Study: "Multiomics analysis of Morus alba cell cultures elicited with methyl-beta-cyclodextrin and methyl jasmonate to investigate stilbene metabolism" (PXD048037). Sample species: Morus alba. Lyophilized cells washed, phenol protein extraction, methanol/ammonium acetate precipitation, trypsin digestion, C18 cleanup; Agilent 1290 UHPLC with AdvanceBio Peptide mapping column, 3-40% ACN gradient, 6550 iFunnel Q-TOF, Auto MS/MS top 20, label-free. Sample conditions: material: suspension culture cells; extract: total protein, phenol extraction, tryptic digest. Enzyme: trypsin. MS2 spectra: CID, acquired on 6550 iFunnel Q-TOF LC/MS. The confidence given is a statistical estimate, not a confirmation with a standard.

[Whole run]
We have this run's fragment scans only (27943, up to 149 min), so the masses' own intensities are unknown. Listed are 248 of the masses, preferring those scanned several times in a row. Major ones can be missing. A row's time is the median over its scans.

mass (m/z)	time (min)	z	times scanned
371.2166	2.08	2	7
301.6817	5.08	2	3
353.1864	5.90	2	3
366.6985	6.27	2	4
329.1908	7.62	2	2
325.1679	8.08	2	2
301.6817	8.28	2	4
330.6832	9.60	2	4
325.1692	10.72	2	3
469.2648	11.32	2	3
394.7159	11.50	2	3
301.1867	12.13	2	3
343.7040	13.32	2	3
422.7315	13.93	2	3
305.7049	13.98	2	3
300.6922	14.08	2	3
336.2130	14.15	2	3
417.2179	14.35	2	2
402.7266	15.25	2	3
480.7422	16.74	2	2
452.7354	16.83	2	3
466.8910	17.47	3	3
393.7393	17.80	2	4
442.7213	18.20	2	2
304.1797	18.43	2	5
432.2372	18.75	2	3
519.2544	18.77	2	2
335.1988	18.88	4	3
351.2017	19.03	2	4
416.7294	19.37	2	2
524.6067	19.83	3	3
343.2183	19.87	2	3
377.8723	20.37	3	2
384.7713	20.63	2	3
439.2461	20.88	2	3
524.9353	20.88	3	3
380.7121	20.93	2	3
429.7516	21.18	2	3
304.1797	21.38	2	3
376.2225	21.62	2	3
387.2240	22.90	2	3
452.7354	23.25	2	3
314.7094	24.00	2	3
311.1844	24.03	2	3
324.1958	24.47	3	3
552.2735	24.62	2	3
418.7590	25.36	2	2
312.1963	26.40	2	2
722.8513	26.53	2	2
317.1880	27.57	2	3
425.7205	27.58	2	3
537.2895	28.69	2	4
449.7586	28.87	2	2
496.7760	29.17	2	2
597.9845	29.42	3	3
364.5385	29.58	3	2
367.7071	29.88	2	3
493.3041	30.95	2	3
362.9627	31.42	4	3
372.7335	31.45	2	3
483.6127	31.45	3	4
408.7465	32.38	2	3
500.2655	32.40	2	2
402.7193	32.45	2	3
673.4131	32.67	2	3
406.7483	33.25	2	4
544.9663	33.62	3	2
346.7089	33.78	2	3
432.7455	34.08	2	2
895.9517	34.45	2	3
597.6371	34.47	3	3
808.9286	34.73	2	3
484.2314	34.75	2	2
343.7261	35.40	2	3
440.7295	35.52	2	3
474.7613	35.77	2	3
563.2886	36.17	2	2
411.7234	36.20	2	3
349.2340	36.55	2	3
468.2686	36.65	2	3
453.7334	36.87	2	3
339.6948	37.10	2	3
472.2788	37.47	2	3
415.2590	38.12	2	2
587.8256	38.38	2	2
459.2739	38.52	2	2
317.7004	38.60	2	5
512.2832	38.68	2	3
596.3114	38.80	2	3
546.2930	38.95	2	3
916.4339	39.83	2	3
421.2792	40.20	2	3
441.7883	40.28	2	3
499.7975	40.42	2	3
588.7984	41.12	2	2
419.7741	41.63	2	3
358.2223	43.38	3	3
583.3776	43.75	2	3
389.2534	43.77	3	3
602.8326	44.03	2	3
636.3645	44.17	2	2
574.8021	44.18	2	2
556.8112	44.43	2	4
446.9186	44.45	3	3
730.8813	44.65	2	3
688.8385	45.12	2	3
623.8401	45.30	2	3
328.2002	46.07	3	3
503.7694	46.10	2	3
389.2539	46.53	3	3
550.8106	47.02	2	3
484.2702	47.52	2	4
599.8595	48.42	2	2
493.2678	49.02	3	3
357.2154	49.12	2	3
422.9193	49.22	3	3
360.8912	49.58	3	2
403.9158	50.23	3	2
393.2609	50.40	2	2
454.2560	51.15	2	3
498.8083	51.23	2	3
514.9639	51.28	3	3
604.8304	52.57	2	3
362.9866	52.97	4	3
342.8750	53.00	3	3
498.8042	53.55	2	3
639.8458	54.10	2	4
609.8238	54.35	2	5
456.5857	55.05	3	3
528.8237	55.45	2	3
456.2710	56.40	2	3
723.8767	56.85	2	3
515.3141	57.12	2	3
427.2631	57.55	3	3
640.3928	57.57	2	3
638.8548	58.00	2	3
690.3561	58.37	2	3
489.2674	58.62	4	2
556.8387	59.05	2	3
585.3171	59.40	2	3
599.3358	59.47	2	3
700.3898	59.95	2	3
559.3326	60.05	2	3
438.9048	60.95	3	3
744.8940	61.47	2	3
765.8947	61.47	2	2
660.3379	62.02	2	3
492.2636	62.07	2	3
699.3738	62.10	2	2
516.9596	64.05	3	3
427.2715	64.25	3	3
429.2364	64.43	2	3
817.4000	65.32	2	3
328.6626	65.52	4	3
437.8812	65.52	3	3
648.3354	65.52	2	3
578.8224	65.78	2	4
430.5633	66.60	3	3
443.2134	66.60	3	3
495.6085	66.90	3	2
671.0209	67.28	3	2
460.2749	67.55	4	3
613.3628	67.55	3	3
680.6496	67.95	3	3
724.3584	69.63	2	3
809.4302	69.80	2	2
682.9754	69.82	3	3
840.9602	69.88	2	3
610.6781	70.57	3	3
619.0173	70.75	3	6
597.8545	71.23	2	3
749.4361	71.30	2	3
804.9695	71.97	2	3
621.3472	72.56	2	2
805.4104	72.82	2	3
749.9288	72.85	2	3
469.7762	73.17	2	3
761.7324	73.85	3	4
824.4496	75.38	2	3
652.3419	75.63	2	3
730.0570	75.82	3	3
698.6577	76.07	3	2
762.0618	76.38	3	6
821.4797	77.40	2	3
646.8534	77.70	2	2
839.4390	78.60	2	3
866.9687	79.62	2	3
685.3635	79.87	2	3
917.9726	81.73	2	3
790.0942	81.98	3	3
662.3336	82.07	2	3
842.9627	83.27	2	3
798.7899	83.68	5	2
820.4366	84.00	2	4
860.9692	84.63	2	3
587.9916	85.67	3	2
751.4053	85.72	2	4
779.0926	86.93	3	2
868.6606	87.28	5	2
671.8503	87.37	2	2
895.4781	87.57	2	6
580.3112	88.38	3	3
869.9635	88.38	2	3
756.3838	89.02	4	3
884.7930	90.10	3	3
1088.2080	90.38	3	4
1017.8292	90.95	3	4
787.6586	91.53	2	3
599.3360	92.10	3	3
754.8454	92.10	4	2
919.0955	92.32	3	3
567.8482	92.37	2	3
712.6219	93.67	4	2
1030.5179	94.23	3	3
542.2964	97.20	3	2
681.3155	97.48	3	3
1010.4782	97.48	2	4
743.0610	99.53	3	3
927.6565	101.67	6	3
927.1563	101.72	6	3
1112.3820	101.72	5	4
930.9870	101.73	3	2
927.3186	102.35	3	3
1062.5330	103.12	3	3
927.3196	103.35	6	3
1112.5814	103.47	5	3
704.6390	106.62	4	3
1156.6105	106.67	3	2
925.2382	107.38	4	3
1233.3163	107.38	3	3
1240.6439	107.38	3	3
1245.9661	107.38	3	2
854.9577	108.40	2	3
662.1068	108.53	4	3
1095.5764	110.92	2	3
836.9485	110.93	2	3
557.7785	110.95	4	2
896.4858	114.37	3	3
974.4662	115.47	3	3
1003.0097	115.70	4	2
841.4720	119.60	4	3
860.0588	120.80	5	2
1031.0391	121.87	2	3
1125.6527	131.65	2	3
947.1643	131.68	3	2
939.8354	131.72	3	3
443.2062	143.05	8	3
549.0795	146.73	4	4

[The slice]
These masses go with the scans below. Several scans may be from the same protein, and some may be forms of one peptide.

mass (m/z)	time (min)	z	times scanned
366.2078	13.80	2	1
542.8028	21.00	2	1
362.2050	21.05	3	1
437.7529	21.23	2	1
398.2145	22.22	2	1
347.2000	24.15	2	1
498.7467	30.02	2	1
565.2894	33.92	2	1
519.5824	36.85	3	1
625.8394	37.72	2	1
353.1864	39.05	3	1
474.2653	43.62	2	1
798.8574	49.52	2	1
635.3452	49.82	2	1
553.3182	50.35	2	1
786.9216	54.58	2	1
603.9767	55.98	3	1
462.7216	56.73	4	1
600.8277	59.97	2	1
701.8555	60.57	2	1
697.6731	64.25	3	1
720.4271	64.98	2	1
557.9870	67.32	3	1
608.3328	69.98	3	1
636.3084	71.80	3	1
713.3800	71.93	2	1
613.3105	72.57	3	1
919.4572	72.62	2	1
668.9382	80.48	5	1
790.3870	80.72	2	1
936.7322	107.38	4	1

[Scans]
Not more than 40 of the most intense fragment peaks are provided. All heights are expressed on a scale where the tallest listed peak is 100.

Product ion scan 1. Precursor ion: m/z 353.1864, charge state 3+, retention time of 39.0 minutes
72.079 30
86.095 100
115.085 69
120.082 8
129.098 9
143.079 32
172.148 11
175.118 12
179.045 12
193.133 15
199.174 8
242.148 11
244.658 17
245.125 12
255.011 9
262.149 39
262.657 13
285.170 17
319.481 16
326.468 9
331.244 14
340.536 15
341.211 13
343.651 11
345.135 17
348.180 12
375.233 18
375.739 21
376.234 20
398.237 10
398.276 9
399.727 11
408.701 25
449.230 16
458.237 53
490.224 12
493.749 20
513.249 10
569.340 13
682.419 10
Peptide call: AAVDLFHER - highly likely, 95%
Peak labels:
V immonium 72.079
L/I immonium 86.095
a2 115.085
F immonium 120.082
b2 143.079
y1 175.118
b3 242.148
y6(2+) 408.701
y7-H2O(2+) 449.230
y7(2+) 458.237
y8(2+) 493.749

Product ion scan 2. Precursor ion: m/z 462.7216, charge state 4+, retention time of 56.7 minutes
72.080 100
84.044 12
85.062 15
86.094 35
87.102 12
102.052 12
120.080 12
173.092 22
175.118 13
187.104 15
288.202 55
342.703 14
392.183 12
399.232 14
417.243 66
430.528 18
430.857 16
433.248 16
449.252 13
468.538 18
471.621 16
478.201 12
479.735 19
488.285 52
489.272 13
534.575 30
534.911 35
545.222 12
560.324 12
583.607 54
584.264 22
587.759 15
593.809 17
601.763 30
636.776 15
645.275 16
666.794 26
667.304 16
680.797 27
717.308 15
Peptide call: VFDKDQNGFISAAELR, carrying a calcium ion in place of two protons (+37.947 Da) at an undetermined site - highly likely, 90%
Peak labels:
V immonium 72.080
E-H2O immonium 84.044
L/I immonium 86.094
F immonium 120.080
y1 175.118
y2 288.202
y3-H2O 399.232
y3 417.243
y4 488.285
y14(3+) 534.575
y14(3+) 13C 534.911
b9(2+) 545.222
y15(3+) 583.607
b10(2+) 601.763
b11-NH3(2+) 636.776
b11(2+) 645.275
b12(2+) 680.797

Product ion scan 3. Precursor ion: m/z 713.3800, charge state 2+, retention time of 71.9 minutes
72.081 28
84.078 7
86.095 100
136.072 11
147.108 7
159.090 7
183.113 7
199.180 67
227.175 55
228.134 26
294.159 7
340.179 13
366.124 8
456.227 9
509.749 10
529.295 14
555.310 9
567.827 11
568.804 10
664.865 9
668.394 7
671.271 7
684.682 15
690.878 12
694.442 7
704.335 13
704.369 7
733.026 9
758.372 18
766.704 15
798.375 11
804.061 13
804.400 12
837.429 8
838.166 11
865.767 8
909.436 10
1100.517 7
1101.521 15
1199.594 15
Peptide call: LIVDNISYDFVK - highly likely, 90%
Peak labels:
V immonium 72.081
L/I immonium 86.095
a2 199.180
b2 227.175
int(NI) 228.134
b5 555.310
b6 668.394
prec-H2O(2+) 704.369
y6 758.372
y9 1100.517
y10 1199.594

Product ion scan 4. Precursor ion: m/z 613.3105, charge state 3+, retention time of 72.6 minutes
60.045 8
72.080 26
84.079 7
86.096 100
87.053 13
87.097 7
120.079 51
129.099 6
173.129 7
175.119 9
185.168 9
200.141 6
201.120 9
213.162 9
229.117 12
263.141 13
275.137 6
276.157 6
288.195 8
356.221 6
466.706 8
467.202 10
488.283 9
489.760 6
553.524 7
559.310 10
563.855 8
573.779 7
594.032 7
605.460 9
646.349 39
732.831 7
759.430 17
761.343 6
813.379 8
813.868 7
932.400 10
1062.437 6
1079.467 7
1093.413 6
Peptide call: [Formyl]-VFDKDQNGFISAAELR - more likely than not, 80%
Peak labels:
S immonium 60.045
V immonium 72.080
K-NH3 immonium 84.079
L/I immonium 86.096
N immonium 87.053
F immonium 120.079
int(IS-CO) 173.129
y1 175.119
int(IS) 201.120
b2 275.137
b8(2+) 466.706
y4 488.283
y5 559.310
y6 646.349
y7 759.430
b6 761.343
b8 932.400
b9-NH3 1062.437
b9 1079.467

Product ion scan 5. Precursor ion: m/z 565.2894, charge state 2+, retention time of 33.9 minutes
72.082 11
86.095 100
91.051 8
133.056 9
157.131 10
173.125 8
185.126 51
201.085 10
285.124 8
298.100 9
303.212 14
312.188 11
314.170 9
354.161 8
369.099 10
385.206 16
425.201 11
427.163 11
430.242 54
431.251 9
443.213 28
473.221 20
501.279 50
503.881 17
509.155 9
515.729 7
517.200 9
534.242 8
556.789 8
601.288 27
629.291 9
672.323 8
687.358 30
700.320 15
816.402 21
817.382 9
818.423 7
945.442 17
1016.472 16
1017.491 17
Peptide call: IAEEWAPASR - almost certain, 99%
Peak labels:
L/I immonium 86.095
a2 157.131
b2 185.126
int(AE) 201.085
b3 314.170
b4-H2O 425.201
y4 430.242
b4 443.213
y8(2+) 473.221
y5 501.279
b5 629.291
y6 687.358
b6 700.320
y7 816.402
y8 945.442
y9 1016.472

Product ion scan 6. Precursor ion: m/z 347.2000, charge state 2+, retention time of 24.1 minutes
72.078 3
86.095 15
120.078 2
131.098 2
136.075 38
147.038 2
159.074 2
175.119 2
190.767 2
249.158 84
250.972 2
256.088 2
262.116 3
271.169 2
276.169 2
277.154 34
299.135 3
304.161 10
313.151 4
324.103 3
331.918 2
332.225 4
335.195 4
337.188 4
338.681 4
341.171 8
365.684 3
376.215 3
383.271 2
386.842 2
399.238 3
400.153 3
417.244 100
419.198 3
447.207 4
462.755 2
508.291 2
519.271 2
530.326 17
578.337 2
Peptide call: no peptide assigned

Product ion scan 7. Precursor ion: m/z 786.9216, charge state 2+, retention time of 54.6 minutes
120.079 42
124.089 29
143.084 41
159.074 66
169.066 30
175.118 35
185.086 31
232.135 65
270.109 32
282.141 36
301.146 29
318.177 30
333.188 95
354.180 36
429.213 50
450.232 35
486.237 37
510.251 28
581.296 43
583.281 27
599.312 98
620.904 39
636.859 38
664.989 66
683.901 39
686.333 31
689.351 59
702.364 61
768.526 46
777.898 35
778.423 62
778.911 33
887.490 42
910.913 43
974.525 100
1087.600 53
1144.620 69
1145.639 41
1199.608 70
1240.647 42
Peptide call: AASAQGISVVEQVTGR - almost certain, 99%
Peak labels:
b2 143.084
int(AS) 159.074
y1 175.118
b4 301.146
y3 333.188
b5 429.213
b6 486.237
b7-H2O 581.296
b7 599.312
y12(2+) 636.859
b8 686.333
y6 689.351
y8 887.490
y9 974.525
y10 1087.600
y11 1144.620
b13 1240.647

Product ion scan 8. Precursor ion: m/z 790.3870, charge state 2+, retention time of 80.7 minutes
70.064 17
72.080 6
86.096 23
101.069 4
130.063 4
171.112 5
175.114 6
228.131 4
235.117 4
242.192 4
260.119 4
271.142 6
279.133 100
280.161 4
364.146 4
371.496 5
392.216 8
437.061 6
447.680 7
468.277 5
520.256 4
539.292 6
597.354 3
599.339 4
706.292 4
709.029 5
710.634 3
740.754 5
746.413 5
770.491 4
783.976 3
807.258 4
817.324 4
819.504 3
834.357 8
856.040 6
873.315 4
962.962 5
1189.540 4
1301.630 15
Peptide call: NTFDDIQPGSIIPY - more likely than not, 70%
Peak labels:
P immonium 70.064
L/I immonium 86.096
Q immonium 101.069
y2 279.133
int(TFD) 364.146
y3 392.216
int(PGSII) 468.277
b6 706.292
y7 746.413
b7-NH3 817.324
b7 834.357
b12 1301.630

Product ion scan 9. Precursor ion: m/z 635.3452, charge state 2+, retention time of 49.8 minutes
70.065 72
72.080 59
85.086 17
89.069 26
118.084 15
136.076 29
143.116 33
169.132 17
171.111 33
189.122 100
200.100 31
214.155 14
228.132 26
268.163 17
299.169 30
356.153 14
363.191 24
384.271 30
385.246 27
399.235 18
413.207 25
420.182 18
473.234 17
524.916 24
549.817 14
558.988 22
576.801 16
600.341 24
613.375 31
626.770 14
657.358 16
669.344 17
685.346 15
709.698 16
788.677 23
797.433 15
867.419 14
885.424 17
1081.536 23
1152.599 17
Peptide call: AQVSSPVSEPVAV - highly likely, 90%
Peak labels:
P immonium 70.065
V immonium 72.080
y1 118.084
y2-H2O 171.111
y2 189.122
b2 200.100
int(QV) 228.132
int(PVA) 268.163
b3 299.169
y4 385.246
b5 473.234
b7 669.344
y8 797.433
b9-H2O 867.419
b9 885.424
b11 1081.536
b12 1152.599

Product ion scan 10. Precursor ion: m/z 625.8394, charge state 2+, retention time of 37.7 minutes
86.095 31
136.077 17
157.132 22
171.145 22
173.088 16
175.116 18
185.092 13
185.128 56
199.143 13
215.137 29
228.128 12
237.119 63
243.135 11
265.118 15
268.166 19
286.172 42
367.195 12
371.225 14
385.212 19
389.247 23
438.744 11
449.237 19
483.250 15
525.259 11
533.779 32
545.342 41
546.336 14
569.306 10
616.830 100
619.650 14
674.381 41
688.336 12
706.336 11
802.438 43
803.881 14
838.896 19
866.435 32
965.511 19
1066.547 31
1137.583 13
Peptide call: IATYQEGVTIR - almost certain, 99%
Peak labels:
L/I immonium 86.095
Y immonium 136.077
a2 157.132
y1 175.116
b2 185.128
int(TI) 215.137
int(TY) 265.118
b3-H2O 268.166
b3 286.172
int(GVTI) 371.225
y3 389.247
b4 449.237
y8(2+) 483.250
y9-NH3(2+) 525.259
y9(2+) 533.779
y5 545.342
y10(2+) 569.306
prec-H2O(2+) 616.830
y6 674.381
b6-H2O 688.336
b6 706.336
y7 802.438
y8 965.511
y9 1066.547
y10 1137.583

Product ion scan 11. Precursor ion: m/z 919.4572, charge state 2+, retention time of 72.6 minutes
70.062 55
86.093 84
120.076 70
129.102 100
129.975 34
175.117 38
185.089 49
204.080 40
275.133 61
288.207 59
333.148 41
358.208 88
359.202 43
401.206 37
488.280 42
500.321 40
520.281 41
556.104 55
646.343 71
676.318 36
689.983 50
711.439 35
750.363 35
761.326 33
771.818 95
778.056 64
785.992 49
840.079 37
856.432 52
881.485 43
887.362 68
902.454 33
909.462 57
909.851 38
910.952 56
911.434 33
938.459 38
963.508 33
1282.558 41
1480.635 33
Peptide call: [Formyl]-VFDKDQNGFISAAELR - less likely, 35%
Peak labels:
L/I immonium 86.093
y1 175.117
b2 275.133
y2 288.207
y4 488.280
y6 646.343
b6 761.326
prec-NH3(2+) 910.952
y9 963.508

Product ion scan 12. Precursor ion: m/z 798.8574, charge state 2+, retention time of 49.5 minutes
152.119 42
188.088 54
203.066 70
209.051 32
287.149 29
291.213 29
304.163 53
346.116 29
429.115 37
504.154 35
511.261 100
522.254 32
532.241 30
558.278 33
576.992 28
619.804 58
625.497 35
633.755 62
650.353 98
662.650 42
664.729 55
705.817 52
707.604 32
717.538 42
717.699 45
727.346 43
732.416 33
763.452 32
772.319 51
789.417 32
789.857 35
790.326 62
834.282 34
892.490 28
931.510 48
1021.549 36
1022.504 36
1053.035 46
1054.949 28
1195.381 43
Peptide call: unassigned

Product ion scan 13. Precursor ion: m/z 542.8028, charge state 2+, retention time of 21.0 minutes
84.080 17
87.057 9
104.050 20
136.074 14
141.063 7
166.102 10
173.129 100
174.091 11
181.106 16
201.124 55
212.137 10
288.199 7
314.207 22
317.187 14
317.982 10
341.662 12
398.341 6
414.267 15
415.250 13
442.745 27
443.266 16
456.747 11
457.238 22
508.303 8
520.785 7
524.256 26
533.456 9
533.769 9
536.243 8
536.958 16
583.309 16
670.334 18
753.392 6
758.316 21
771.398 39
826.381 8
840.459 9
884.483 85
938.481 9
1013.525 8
Peptide call: TVITSDHALK - highly likely, 95%
Peak labels:
K-NH3 immonium 84.080
a2 173.129
b2 201.124
b3 314.207
b4 415.250
y8(2+) 442.745
y5 583.309
y7-H2O 753.392
y7 771.398
y8 884.483
b9 938.481

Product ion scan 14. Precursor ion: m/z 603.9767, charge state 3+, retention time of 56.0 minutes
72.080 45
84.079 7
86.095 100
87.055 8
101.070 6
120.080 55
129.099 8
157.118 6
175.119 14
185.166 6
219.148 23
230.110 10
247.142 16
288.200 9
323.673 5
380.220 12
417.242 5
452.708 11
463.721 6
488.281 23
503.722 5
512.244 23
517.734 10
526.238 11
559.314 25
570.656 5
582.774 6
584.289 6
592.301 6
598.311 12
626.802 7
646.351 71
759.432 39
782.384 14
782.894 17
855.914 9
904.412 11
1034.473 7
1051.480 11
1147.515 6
Against scan 2, this peptide measures about 37.95 Da lighter. Shared peaks include that scan's y1, y2, y3 and y4. Shifted by that mass, divided by the ion's charge: that scan's b9(2+) to 526.238.
Peptide call: VFDKDQNGFISAAELR - almost certain, 99%
Peak labels:
V immonium 72.080
K-NH3 immonium 84.079
L/I immonium 86.095
N immonium 87.055
Q immonium 101.070
F immonium 120.080
y1 175.119
a2 219.148
int(SAA) 230.110
b2 247.142
y2 288.200
y6(2+) 323.673
y7(2+) 380.220
y3 417.242
b8(2+) 452.708
y4 488.281
b9-NH3(2+) 517.734
b9(2+) 526.238
y5 559.314
b10(2+) 582.774
prec-NH3(3+) 598.311
y6 646.351
y7 759.432
y14(2+) 782.384
y15(2+) 855.914
b8 904.412
b9-NH3 1034.473
b9 1051.480
b10-NH3 1147.515

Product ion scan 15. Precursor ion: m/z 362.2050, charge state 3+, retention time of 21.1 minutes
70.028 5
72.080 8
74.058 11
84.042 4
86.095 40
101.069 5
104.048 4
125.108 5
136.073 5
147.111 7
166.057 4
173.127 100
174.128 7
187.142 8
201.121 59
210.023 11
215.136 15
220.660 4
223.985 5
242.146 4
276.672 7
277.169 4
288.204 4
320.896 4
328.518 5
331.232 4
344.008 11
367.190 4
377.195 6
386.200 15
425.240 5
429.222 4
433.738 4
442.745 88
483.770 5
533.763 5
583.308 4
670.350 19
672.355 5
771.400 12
Same neutral mass as scan 13, in a different charge state and at about the same time. Recurring here: scan 13's b2, y5, y7 and y8(2+).
Peptide call: TVITSDHALK - highly likely, 95%
Peak labels:
V immonium 72.080
y1(2+) 74.058
L/I immonium 86.095
y1 147.111
a2 173.127
a2 13C 174.128
int(IT-CO) 187.142
b2 201.121
int(IT) 215.136
y9(3+) 328.518
y3 331.232
y7-H2O(2+) 377.195
y7(2+) 386.200
y8-H2O(2+) 433.738
y8(2+) 442.745
y9-NH3(2+) 483.770
y5 583.308
y6 670.350
y7 771.400

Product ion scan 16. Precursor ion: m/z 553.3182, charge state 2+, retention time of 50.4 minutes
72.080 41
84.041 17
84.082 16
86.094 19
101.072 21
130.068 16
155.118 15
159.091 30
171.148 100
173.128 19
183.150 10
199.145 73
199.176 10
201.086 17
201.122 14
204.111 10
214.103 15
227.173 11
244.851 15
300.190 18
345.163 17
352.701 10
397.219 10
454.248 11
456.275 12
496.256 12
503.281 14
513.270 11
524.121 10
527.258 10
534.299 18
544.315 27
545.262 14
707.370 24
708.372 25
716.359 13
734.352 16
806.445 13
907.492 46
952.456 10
Peptide call: VVTVGFIEGGK - almost certain, 99%
Peak labels:
V immonium 72.080
K-NH3 immonium 84.082
L/I immonium 86.094
a2 171.148
int(VT-CO) 173.128
b2 199.145
int(VT) 201.122
b3 300.190
y9(2+) 454.248
b5 456.275
y5 503.281
prec-H2O(2+) 544.315
y7 707.370
y8 806.445
y9 907.492

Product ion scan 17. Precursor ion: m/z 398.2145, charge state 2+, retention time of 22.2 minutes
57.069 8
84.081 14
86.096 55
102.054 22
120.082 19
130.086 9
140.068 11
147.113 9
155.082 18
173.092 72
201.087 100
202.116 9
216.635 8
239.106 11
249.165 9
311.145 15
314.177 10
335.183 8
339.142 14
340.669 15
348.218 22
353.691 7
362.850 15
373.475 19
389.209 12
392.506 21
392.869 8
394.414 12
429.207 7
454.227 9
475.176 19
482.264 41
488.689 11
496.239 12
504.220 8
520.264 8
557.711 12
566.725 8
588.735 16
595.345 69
Peptide call: AEIFTSK - more likely than not, 70%
Peak labels:
K-NH3 immonium 84.081
L/I immonium 86.096
E immonium 102.054
F immonium 120.082
y1-NH3 130.086
y1 147.113
a2 173.092
b2 201.087
b3 314.177
y6-H2O(2+) 353.691
prec-H2O(2+) 389.209
y4 482.264
y5 595.345

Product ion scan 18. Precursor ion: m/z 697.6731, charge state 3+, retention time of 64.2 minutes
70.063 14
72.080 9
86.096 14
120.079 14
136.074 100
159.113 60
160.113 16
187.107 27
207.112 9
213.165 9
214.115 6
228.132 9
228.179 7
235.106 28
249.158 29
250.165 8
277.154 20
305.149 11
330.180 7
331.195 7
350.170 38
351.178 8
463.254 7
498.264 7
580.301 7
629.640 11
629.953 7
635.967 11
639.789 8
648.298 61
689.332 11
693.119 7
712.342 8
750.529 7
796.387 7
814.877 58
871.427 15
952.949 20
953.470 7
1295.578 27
Peptide call: SVYLSFVPDEEIGGHGGAEK - highly likely, 90%
Peak labels:
P immonium 70.063
V immonium 72.080
L/I immonium 86.096
F immonium 120.079
Y immonium 136.074
a2 159.113
b2 187.107
int(SF-CO) 207.112
int(IGG) 228.132
int(SF) 235.106
int(YL-CO) 249.158
int(YL) 277.154
b3 350.170
b4 463.254
y13-NH3(2+) 639.789
y13(2+) 648.298
y8 712.342
y16(2+) 814.877
y17(2+) 871.427
y18(2+) 952.949
y13 1295.578

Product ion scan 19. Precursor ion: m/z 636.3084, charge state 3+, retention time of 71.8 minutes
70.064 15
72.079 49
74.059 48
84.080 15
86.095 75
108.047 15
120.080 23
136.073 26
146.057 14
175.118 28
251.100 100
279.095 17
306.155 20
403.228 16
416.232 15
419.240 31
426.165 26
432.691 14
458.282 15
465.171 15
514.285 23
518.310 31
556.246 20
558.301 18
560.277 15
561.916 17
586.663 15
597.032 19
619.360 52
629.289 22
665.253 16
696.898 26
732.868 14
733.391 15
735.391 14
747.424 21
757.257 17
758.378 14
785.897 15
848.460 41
Peptide call: DYFGQYGEVTQTVIMR - almost certain, 99%
Peak labels:
V immonium 72.079
T immonium 74.059
L/I immonium 86.095
F immonium 120.080
Y immonium 136.073
y1 175.118
a2 251.100
b2 279.095
y2 306.155
y3 419.240
b3 426.165
b4-H2O 465.171
y4 518.310
y10-H2O(2+) 558.301
y5 619.360
y13-NH3(2+) 732.868
y6 747.424
y7 848.460

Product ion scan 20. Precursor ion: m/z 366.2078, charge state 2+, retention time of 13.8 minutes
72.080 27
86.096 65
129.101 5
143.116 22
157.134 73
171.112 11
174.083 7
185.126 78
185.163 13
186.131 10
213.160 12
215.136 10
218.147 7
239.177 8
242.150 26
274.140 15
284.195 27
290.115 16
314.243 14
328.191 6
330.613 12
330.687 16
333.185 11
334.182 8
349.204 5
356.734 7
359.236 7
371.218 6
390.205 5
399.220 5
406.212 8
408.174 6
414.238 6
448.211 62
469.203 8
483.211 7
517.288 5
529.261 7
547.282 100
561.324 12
Peptide call: ALVDASR - highly likely, 85%
Peak labels:
V immonium 72.080
L/I immonium 86.096
a2 157.134
b2 185.126
b2 13C 186.131
y5(2+) 274.140
b3 284.195
y6(2+) 330.687
y3 333.185
b4 399.220
y4 448.211
y5-H2O 529.261
y5 547.282

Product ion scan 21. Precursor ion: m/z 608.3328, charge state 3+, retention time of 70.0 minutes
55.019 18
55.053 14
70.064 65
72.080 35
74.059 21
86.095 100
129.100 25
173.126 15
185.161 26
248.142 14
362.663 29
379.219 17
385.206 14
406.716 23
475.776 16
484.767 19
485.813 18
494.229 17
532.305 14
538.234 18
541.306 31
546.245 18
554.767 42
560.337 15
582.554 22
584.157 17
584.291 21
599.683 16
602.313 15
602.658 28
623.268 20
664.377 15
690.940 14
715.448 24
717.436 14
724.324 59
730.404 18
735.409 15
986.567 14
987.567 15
Peptide call: KIFVGGLPSSLTEDGFR - highly likely, 90%
Peak labels:
P immonium 70.064
V immonium 72.080
T immonium 74.059
L/I immonium 86.095
y6(2+) 362.663
int(LPSS) 385.206
y4 494.229
y10-NH3(2+) 546.245
y10(2+) 554.767
prec-H2O(3+) 602.313
prec-NH3(3+) 602.658
y5 623.268
b7 715.448
y6 724.324
b10 986.567
b10 13C 987.567

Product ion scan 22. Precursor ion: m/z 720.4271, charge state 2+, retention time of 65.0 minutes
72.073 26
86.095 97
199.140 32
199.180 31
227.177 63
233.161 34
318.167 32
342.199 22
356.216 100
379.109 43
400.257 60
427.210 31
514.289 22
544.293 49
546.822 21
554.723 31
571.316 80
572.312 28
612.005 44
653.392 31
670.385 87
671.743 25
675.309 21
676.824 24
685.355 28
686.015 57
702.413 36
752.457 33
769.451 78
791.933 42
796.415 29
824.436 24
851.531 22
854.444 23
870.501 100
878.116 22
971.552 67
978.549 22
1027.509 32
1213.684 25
Peptide call: LIELTTVVGNPGVK - almost certain, 99%
Peak labels:
L/I immonium 86.095
a2 199.180
b2 227.177
b3 356.216
y4 400.257
y5 514.289
y6 571.316
b6-H2O 653.392
y7 670.385
b7-H2O 752.457
y8 769.451
b8-H2O 851.531
y9 870.501
y10 971.552
y12 1213.684

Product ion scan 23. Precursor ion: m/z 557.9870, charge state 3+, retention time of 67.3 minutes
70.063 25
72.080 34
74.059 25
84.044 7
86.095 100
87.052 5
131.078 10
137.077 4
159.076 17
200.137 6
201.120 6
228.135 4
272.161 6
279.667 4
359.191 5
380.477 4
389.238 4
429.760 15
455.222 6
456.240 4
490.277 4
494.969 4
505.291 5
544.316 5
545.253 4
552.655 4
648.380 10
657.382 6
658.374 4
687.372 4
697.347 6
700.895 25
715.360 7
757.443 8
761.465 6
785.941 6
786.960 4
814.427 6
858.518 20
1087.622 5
Peptide call: TGISNIEVPITFRPK - almost certain, 99%
Peak labels:
P immonium 70.063
V immonium 72.080
y1(2+) 74.059
E-H2O immonium 84.044
L/I immonium 86.095
b2 159.076
int(NI-CO) 200.137
int(NI) 228.135
b3 272.161
b4 359.191
y7(2+) 429.760
b5-H2O 455.222
int(NIEV) 456.240
y13(3+) 505.291
y5 648.380
y11(2+) 657.382
b7-H2O 697.347
y12(2+) 700.895
b7 715.360
y13(2+) 757.443
y6 761.465
y14(2+) 785.941
b8 814.427
y7 858.518

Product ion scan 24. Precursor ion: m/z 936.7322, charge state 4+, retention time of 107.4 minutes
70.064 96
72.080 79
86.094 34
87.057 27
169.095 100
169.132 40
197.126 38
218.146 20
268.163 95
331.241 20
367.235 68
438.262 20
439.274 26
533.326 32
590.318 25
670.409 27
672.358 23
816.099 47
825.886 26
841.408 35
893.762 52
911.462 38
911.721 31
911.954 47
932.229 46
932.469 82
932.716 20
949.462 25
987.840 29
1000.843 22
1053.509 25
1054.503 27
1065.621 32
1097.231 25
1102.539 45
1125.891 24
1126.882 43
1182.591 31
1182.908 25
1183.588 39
Peptide call: unassigned

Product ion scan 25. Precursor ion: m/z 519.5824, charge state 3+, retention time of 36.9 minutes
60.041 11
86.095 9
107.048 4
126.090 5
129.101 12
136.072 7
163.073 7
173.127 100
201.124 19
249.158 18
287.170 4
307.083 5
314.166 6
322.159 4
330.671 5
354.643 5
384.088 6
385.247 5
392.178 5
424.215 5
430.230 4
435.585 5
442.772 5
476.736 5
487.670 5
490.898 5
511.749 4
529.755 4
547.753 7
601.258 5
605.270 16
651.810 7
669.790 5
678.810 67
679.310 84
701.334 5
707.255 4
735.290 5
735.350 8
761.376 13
Peptide call: SLFDKDGDGC[Carbamidomethyl]ITTK - more likely than not, 70%
Peak labels:
L/I immonium 86.095
y1-H2O 129.101
a2 173.127
b2 201.124
y10(2+) 547.753
y11(2+) 605.270
y12(2+) 678.810
y12(2+) 13C 679.310
y13(2+) 735.350

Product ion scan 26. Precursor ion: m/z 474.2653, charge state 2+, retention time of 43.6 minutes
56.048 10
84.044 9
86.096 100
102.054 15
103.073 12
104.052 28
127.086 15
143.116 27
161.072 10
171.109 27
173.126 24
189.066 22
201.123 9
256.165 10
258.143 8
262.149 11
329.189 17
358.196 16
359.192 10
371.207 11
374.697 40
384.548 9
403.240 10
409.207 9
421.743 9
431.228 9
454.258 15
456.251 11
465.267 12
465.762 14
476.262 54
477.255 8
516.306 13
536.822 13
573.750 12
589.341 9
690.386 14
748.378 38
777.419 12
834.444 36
Peptide call: IGSTIFGPR - highly likely, 90%
Peak labels:
L/I immonium 86.096
a2 143.116
b2 171.109
b3 258.143
y3 329.189
b4 359.192
y8-NH3(2+) 409.207
b5-H2O 454.258
prec-H2O(2+) 465.267
prec-NH3(2+) 465.762
y4 476.262
y5 589.341
y6 690.386
y7 777.419
y8 834.444

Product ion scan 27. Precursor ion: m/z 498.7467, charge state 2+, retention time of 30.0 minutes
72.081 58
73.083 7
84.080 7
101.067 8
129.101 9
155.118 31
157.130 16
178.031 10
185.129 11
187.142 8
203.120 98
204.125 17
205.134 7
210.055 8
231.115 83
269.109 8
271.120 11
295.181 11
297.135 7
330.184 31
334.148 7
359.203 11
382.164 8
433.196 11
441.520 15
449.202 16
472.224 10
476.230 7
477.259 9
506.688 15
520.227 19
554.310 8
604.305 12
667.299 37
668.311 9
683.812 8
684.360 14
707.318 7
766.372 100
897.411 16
Peptide call: VMVFSNGDK - almost certain, 99%
Peak labels:
V immonium 72.081
V immonium 13C 73.083
K-NH3 immonium 84.080
y1-H2O 129.101
a2 203.120
a2 13C 204.125
b2 231.115
b3 330.184
y6(2+) 334.148
y4 433.196
y8(2+) 449.202
b4 477.259
y5 520.227
y6 667.299
y7 766.372
y8 897.411

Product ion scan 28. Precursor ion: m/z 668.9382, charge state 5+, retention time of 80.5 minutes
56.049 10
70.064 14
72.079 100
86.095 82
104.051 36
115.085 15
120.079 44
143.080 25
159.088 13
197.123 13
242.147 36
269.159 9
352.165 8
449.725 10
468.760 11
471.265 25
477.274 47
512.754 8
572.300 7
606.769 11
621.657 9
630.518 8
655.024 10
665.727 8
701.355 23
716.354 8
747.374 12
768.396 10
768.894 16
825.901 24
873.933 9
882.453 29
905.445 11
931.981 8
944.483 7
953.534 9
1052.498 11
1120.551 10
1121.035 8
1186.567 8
Peptide call: DHVLNHLSIPAAC[Carbamidomethyl]FTHPEISMVGLTEPQAR - about even, 60%
Peak labels:
P immonium 70.064
V immonium 72.079
L/I immonium 86.095
M immonium 104.051
F immonium 120.079
b3 352.165
b8-H2O(2+) 449.725
y4 471.265
y6 701.355
b6 716.354
b20(3+) 747.374
b20(2+) 1120.551

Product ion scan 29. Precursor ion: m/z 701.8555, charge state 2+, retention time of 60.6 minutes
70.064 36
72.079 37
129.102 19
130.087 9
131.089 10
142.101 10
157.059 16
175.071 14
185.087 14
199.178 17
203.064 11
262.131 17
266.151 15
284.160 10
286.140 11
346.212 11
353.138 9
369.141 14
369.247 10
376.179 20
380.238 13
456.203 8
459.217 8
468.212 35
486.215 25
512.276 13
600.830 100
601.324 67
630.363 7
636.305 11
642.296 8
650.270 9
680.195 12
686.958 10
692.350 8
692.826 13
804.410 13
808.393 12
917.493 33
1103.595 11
Peptide call: SDPSVLDTVLNDK - highly likely, 85%
Peak labels:
P immonium 70.064
V immonium 72.079
y1-H2O 129.102
y1-NH3 130.087
a2 175.071
b2 203.064
int(PSV-H2O) 266.151
int(PSV) 284.160
b4-H2O 369.141
y3 376.179
b5-H2O 468.212
b5 486.215
y11(2+) 600.830
y7 804.410
y8 917.493
y10 1103.595

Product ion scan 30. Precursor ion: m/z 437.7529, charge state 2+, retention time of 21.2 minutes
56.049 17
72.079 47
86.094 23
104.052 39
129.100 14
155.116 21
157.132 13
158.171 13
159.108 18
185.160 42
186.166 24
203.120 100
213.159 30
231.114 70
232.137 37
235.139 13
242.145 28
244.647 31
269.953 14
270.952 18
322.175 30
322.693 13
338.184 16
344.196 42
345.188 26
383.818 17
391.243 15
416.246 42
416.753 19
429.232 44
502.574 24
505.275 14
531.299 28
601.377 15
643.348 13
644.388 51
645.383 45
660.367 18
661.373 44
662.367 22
Peptide call: MVLQK[Carbamyl]GR - more likely than not, 65%
Peak labels:
V immonium 72.079
L/I immonium 86.094
M immonium 104.052
a2 203.120
int(VL) 213.159
b2 231.114
y2 232.137
int(LQ) 242.145
b5(2+) 322.175
y5(2+) 322.693
b3 344.196
prec-NH3(2+) 429.232
y4 531.299
b5 643.348
y5 644.388

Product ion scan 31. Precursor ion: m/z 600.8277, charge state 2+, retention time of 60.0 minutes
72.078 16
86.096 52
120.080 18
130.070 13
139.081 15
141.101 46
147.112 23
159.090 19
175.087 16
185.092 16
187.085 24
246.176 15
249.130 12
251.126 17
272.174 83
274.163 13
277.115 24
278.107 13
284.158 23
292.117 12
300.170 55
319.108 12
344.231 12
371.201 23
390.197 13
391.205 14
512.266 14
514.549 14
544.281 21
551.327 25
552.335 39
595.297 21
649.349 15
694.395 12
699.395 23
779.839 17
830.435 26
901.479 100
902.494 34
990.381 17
Peptide call: PSVLDTVLNDK - less likely, 25%
Peak labels:
V immonium 72.078
L/I immonium 86.096
y1 147.112
b2 185.092
b3 284.158
b5 512.266
b6-H2O 595.297

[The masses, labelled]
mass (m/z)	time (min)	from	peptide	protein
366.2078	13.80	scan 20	ALVDASR	TRM112-like protein (W9RVB7)
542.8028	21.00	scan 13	TVITSDHALK	dihydrolipoyl dehydrogenase (W9QVW5)
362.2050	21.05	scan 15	TVITSDHALK	dihydrolipoyl dehydrogenase (W9QVW5)
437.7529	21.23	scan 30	MVLQK[Carbamyl]GR (uncertain)	Single-stranded DNA binding protein Ssb-like OB fold domain-containing protein (W9RCR1), if the peptide is right
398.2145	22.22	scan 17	AEIFTSK (uncertain)	glutathione transferase (W9RF77), if the peptide is right
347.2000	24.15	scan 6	unknown	-
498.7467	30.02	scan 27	VMVFSNGDK	Glucosidase 2 subunit beta (W9RVQ3)
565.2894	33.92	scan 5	IAEEWAPASR	Peptidase M20 dimerisation domain-containing protein (W9R3V0)
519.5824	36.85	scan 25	SLFDKDGDGC[Carbamidomethyl]ITTK (uncertain)	Calmodulin-related protein (W9SI08), if the peptide is right
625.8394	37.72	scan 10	IATYQEGVTIR	Glucosidase 2 subunit beta (W9RVQ3)
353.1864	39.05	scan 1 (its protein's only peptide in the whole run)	AAVDLFHER	Haloacid dehalogenase-like hydrolase domain-containing protein (W9R6I4) (rests on one peptide)
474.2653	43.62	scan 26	IGSTIFGPR	Pyridoxal phosphate homeostasis protein (W9RHF7)
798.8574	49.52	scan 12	unknown	-
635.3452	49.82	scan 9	AQVSSPVSEPVAV	dihydrolipoyl dehydrogenase (W9QVW5)
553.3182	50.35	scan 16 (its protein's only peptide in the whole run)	VVTVGFIEGGK	IAA-amino acid hydrolase (W9QUF3) (rests on one peptide)
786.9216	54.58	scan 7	AASAQGISVVEQVTGR	dihydrolipoyl dehydrogenase (W9QVW5)
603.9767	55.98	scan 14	VFDKDQNGFISAAELR	Calmodulin-related protein (W9SI08)
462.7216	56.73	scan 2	VFDKDQNGFISAAELR, carrying a calcium ion in place of two protons (+37.947 Da) at an undetermined site	Calmodulin-related protein (W9SI08)
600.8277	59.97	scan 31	PSVLDTVLNDK (only a guess)	DAZ-associated protein 1 (W9QSX8), if the peptide is right
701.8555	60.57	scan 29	SDPSVLDTVLNDK	DAZ-associated protein 1 (W9QSX8)
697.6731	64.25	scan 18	SVYLSFVPDEEIGGHGGAEK	Peptidase M20 dimerisation domain-containing protein (W9R3V0)
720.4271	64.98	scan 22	LIELTTVVGNPGVK	Beta-adaptin-like protein (W9QHB1)
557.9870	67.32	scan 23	TGISNIEVPITFRPK	Late embryogenesis abundant protein Lea14-A (W9RF40)
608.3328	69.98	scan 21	KIFVGGLPSSLTEDGFR	DAZ-associated protein 1 (W9QSX8)
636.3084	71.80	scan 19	DYFGQYGEVTQTVIMR	DAZ-associated protein 1 (W9QSX8)
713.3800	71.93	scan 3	LIVDNISYDFVK	Core domain-containing protein (W9RNX2)
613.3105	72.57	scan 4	[Formyl]-VFDKDQNGFISAAELR (uncertain)	Calmodulin-related protein (W9SI08), if the peptide is right
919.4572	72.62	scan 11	[Formyl]-VFDKDQNGFISAAELR (only a guess)	Calmodulin-related protein (W9SI08), if the peptide is right
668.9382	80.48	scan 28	DHVLNHLSIPAAC[Carbamidomethyl]FTHPEISMVGLTEPQAR (uncertain)	dihydrolipoyl dehydrogenase (W9QVW5), if the peptide is right
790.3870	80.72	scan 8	NTFDDIQPGSIIPY (uncertain)	Late embryogenesis abundant protein Lea14-A (W9RF40), if the peptide is right
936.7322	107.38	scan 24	unknown	-

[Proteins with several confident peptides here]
- Scans 5 and 18: 2 peptides of Peptidase M20 dimerisation domain-containing protein (L484_002939, W9R3V0, Morus notabilis). These scans cover residues 162-181 and 338-347 of its 469 residues.
- Scans 7, 9, 13 and 15: 3 peptides of dihydrolipoyl dehydrogenase (L484_007729, W9QVW5, Morus notabilis). These scans cover residues 237-246, 410-425 and 554-566 of its 566 residues. Scan 28 may belong here too.
- Scans 10 and 27: 2 peptides of Glucosidase 2 subunit beta (L484_005066, W9RVQ3, Morus notabilis). These scans cover residues 144-154 and 535-543 of its 611 residues.
- Scans 19, 21 and 29: 3 peptides of DAZ-associated protein 1 (L484_005944, W9QSX8, Morus notabilis). These scans cover residues 24-39, 55-67 and 111-127 of its 429 residues. Scan 31 may belong here too.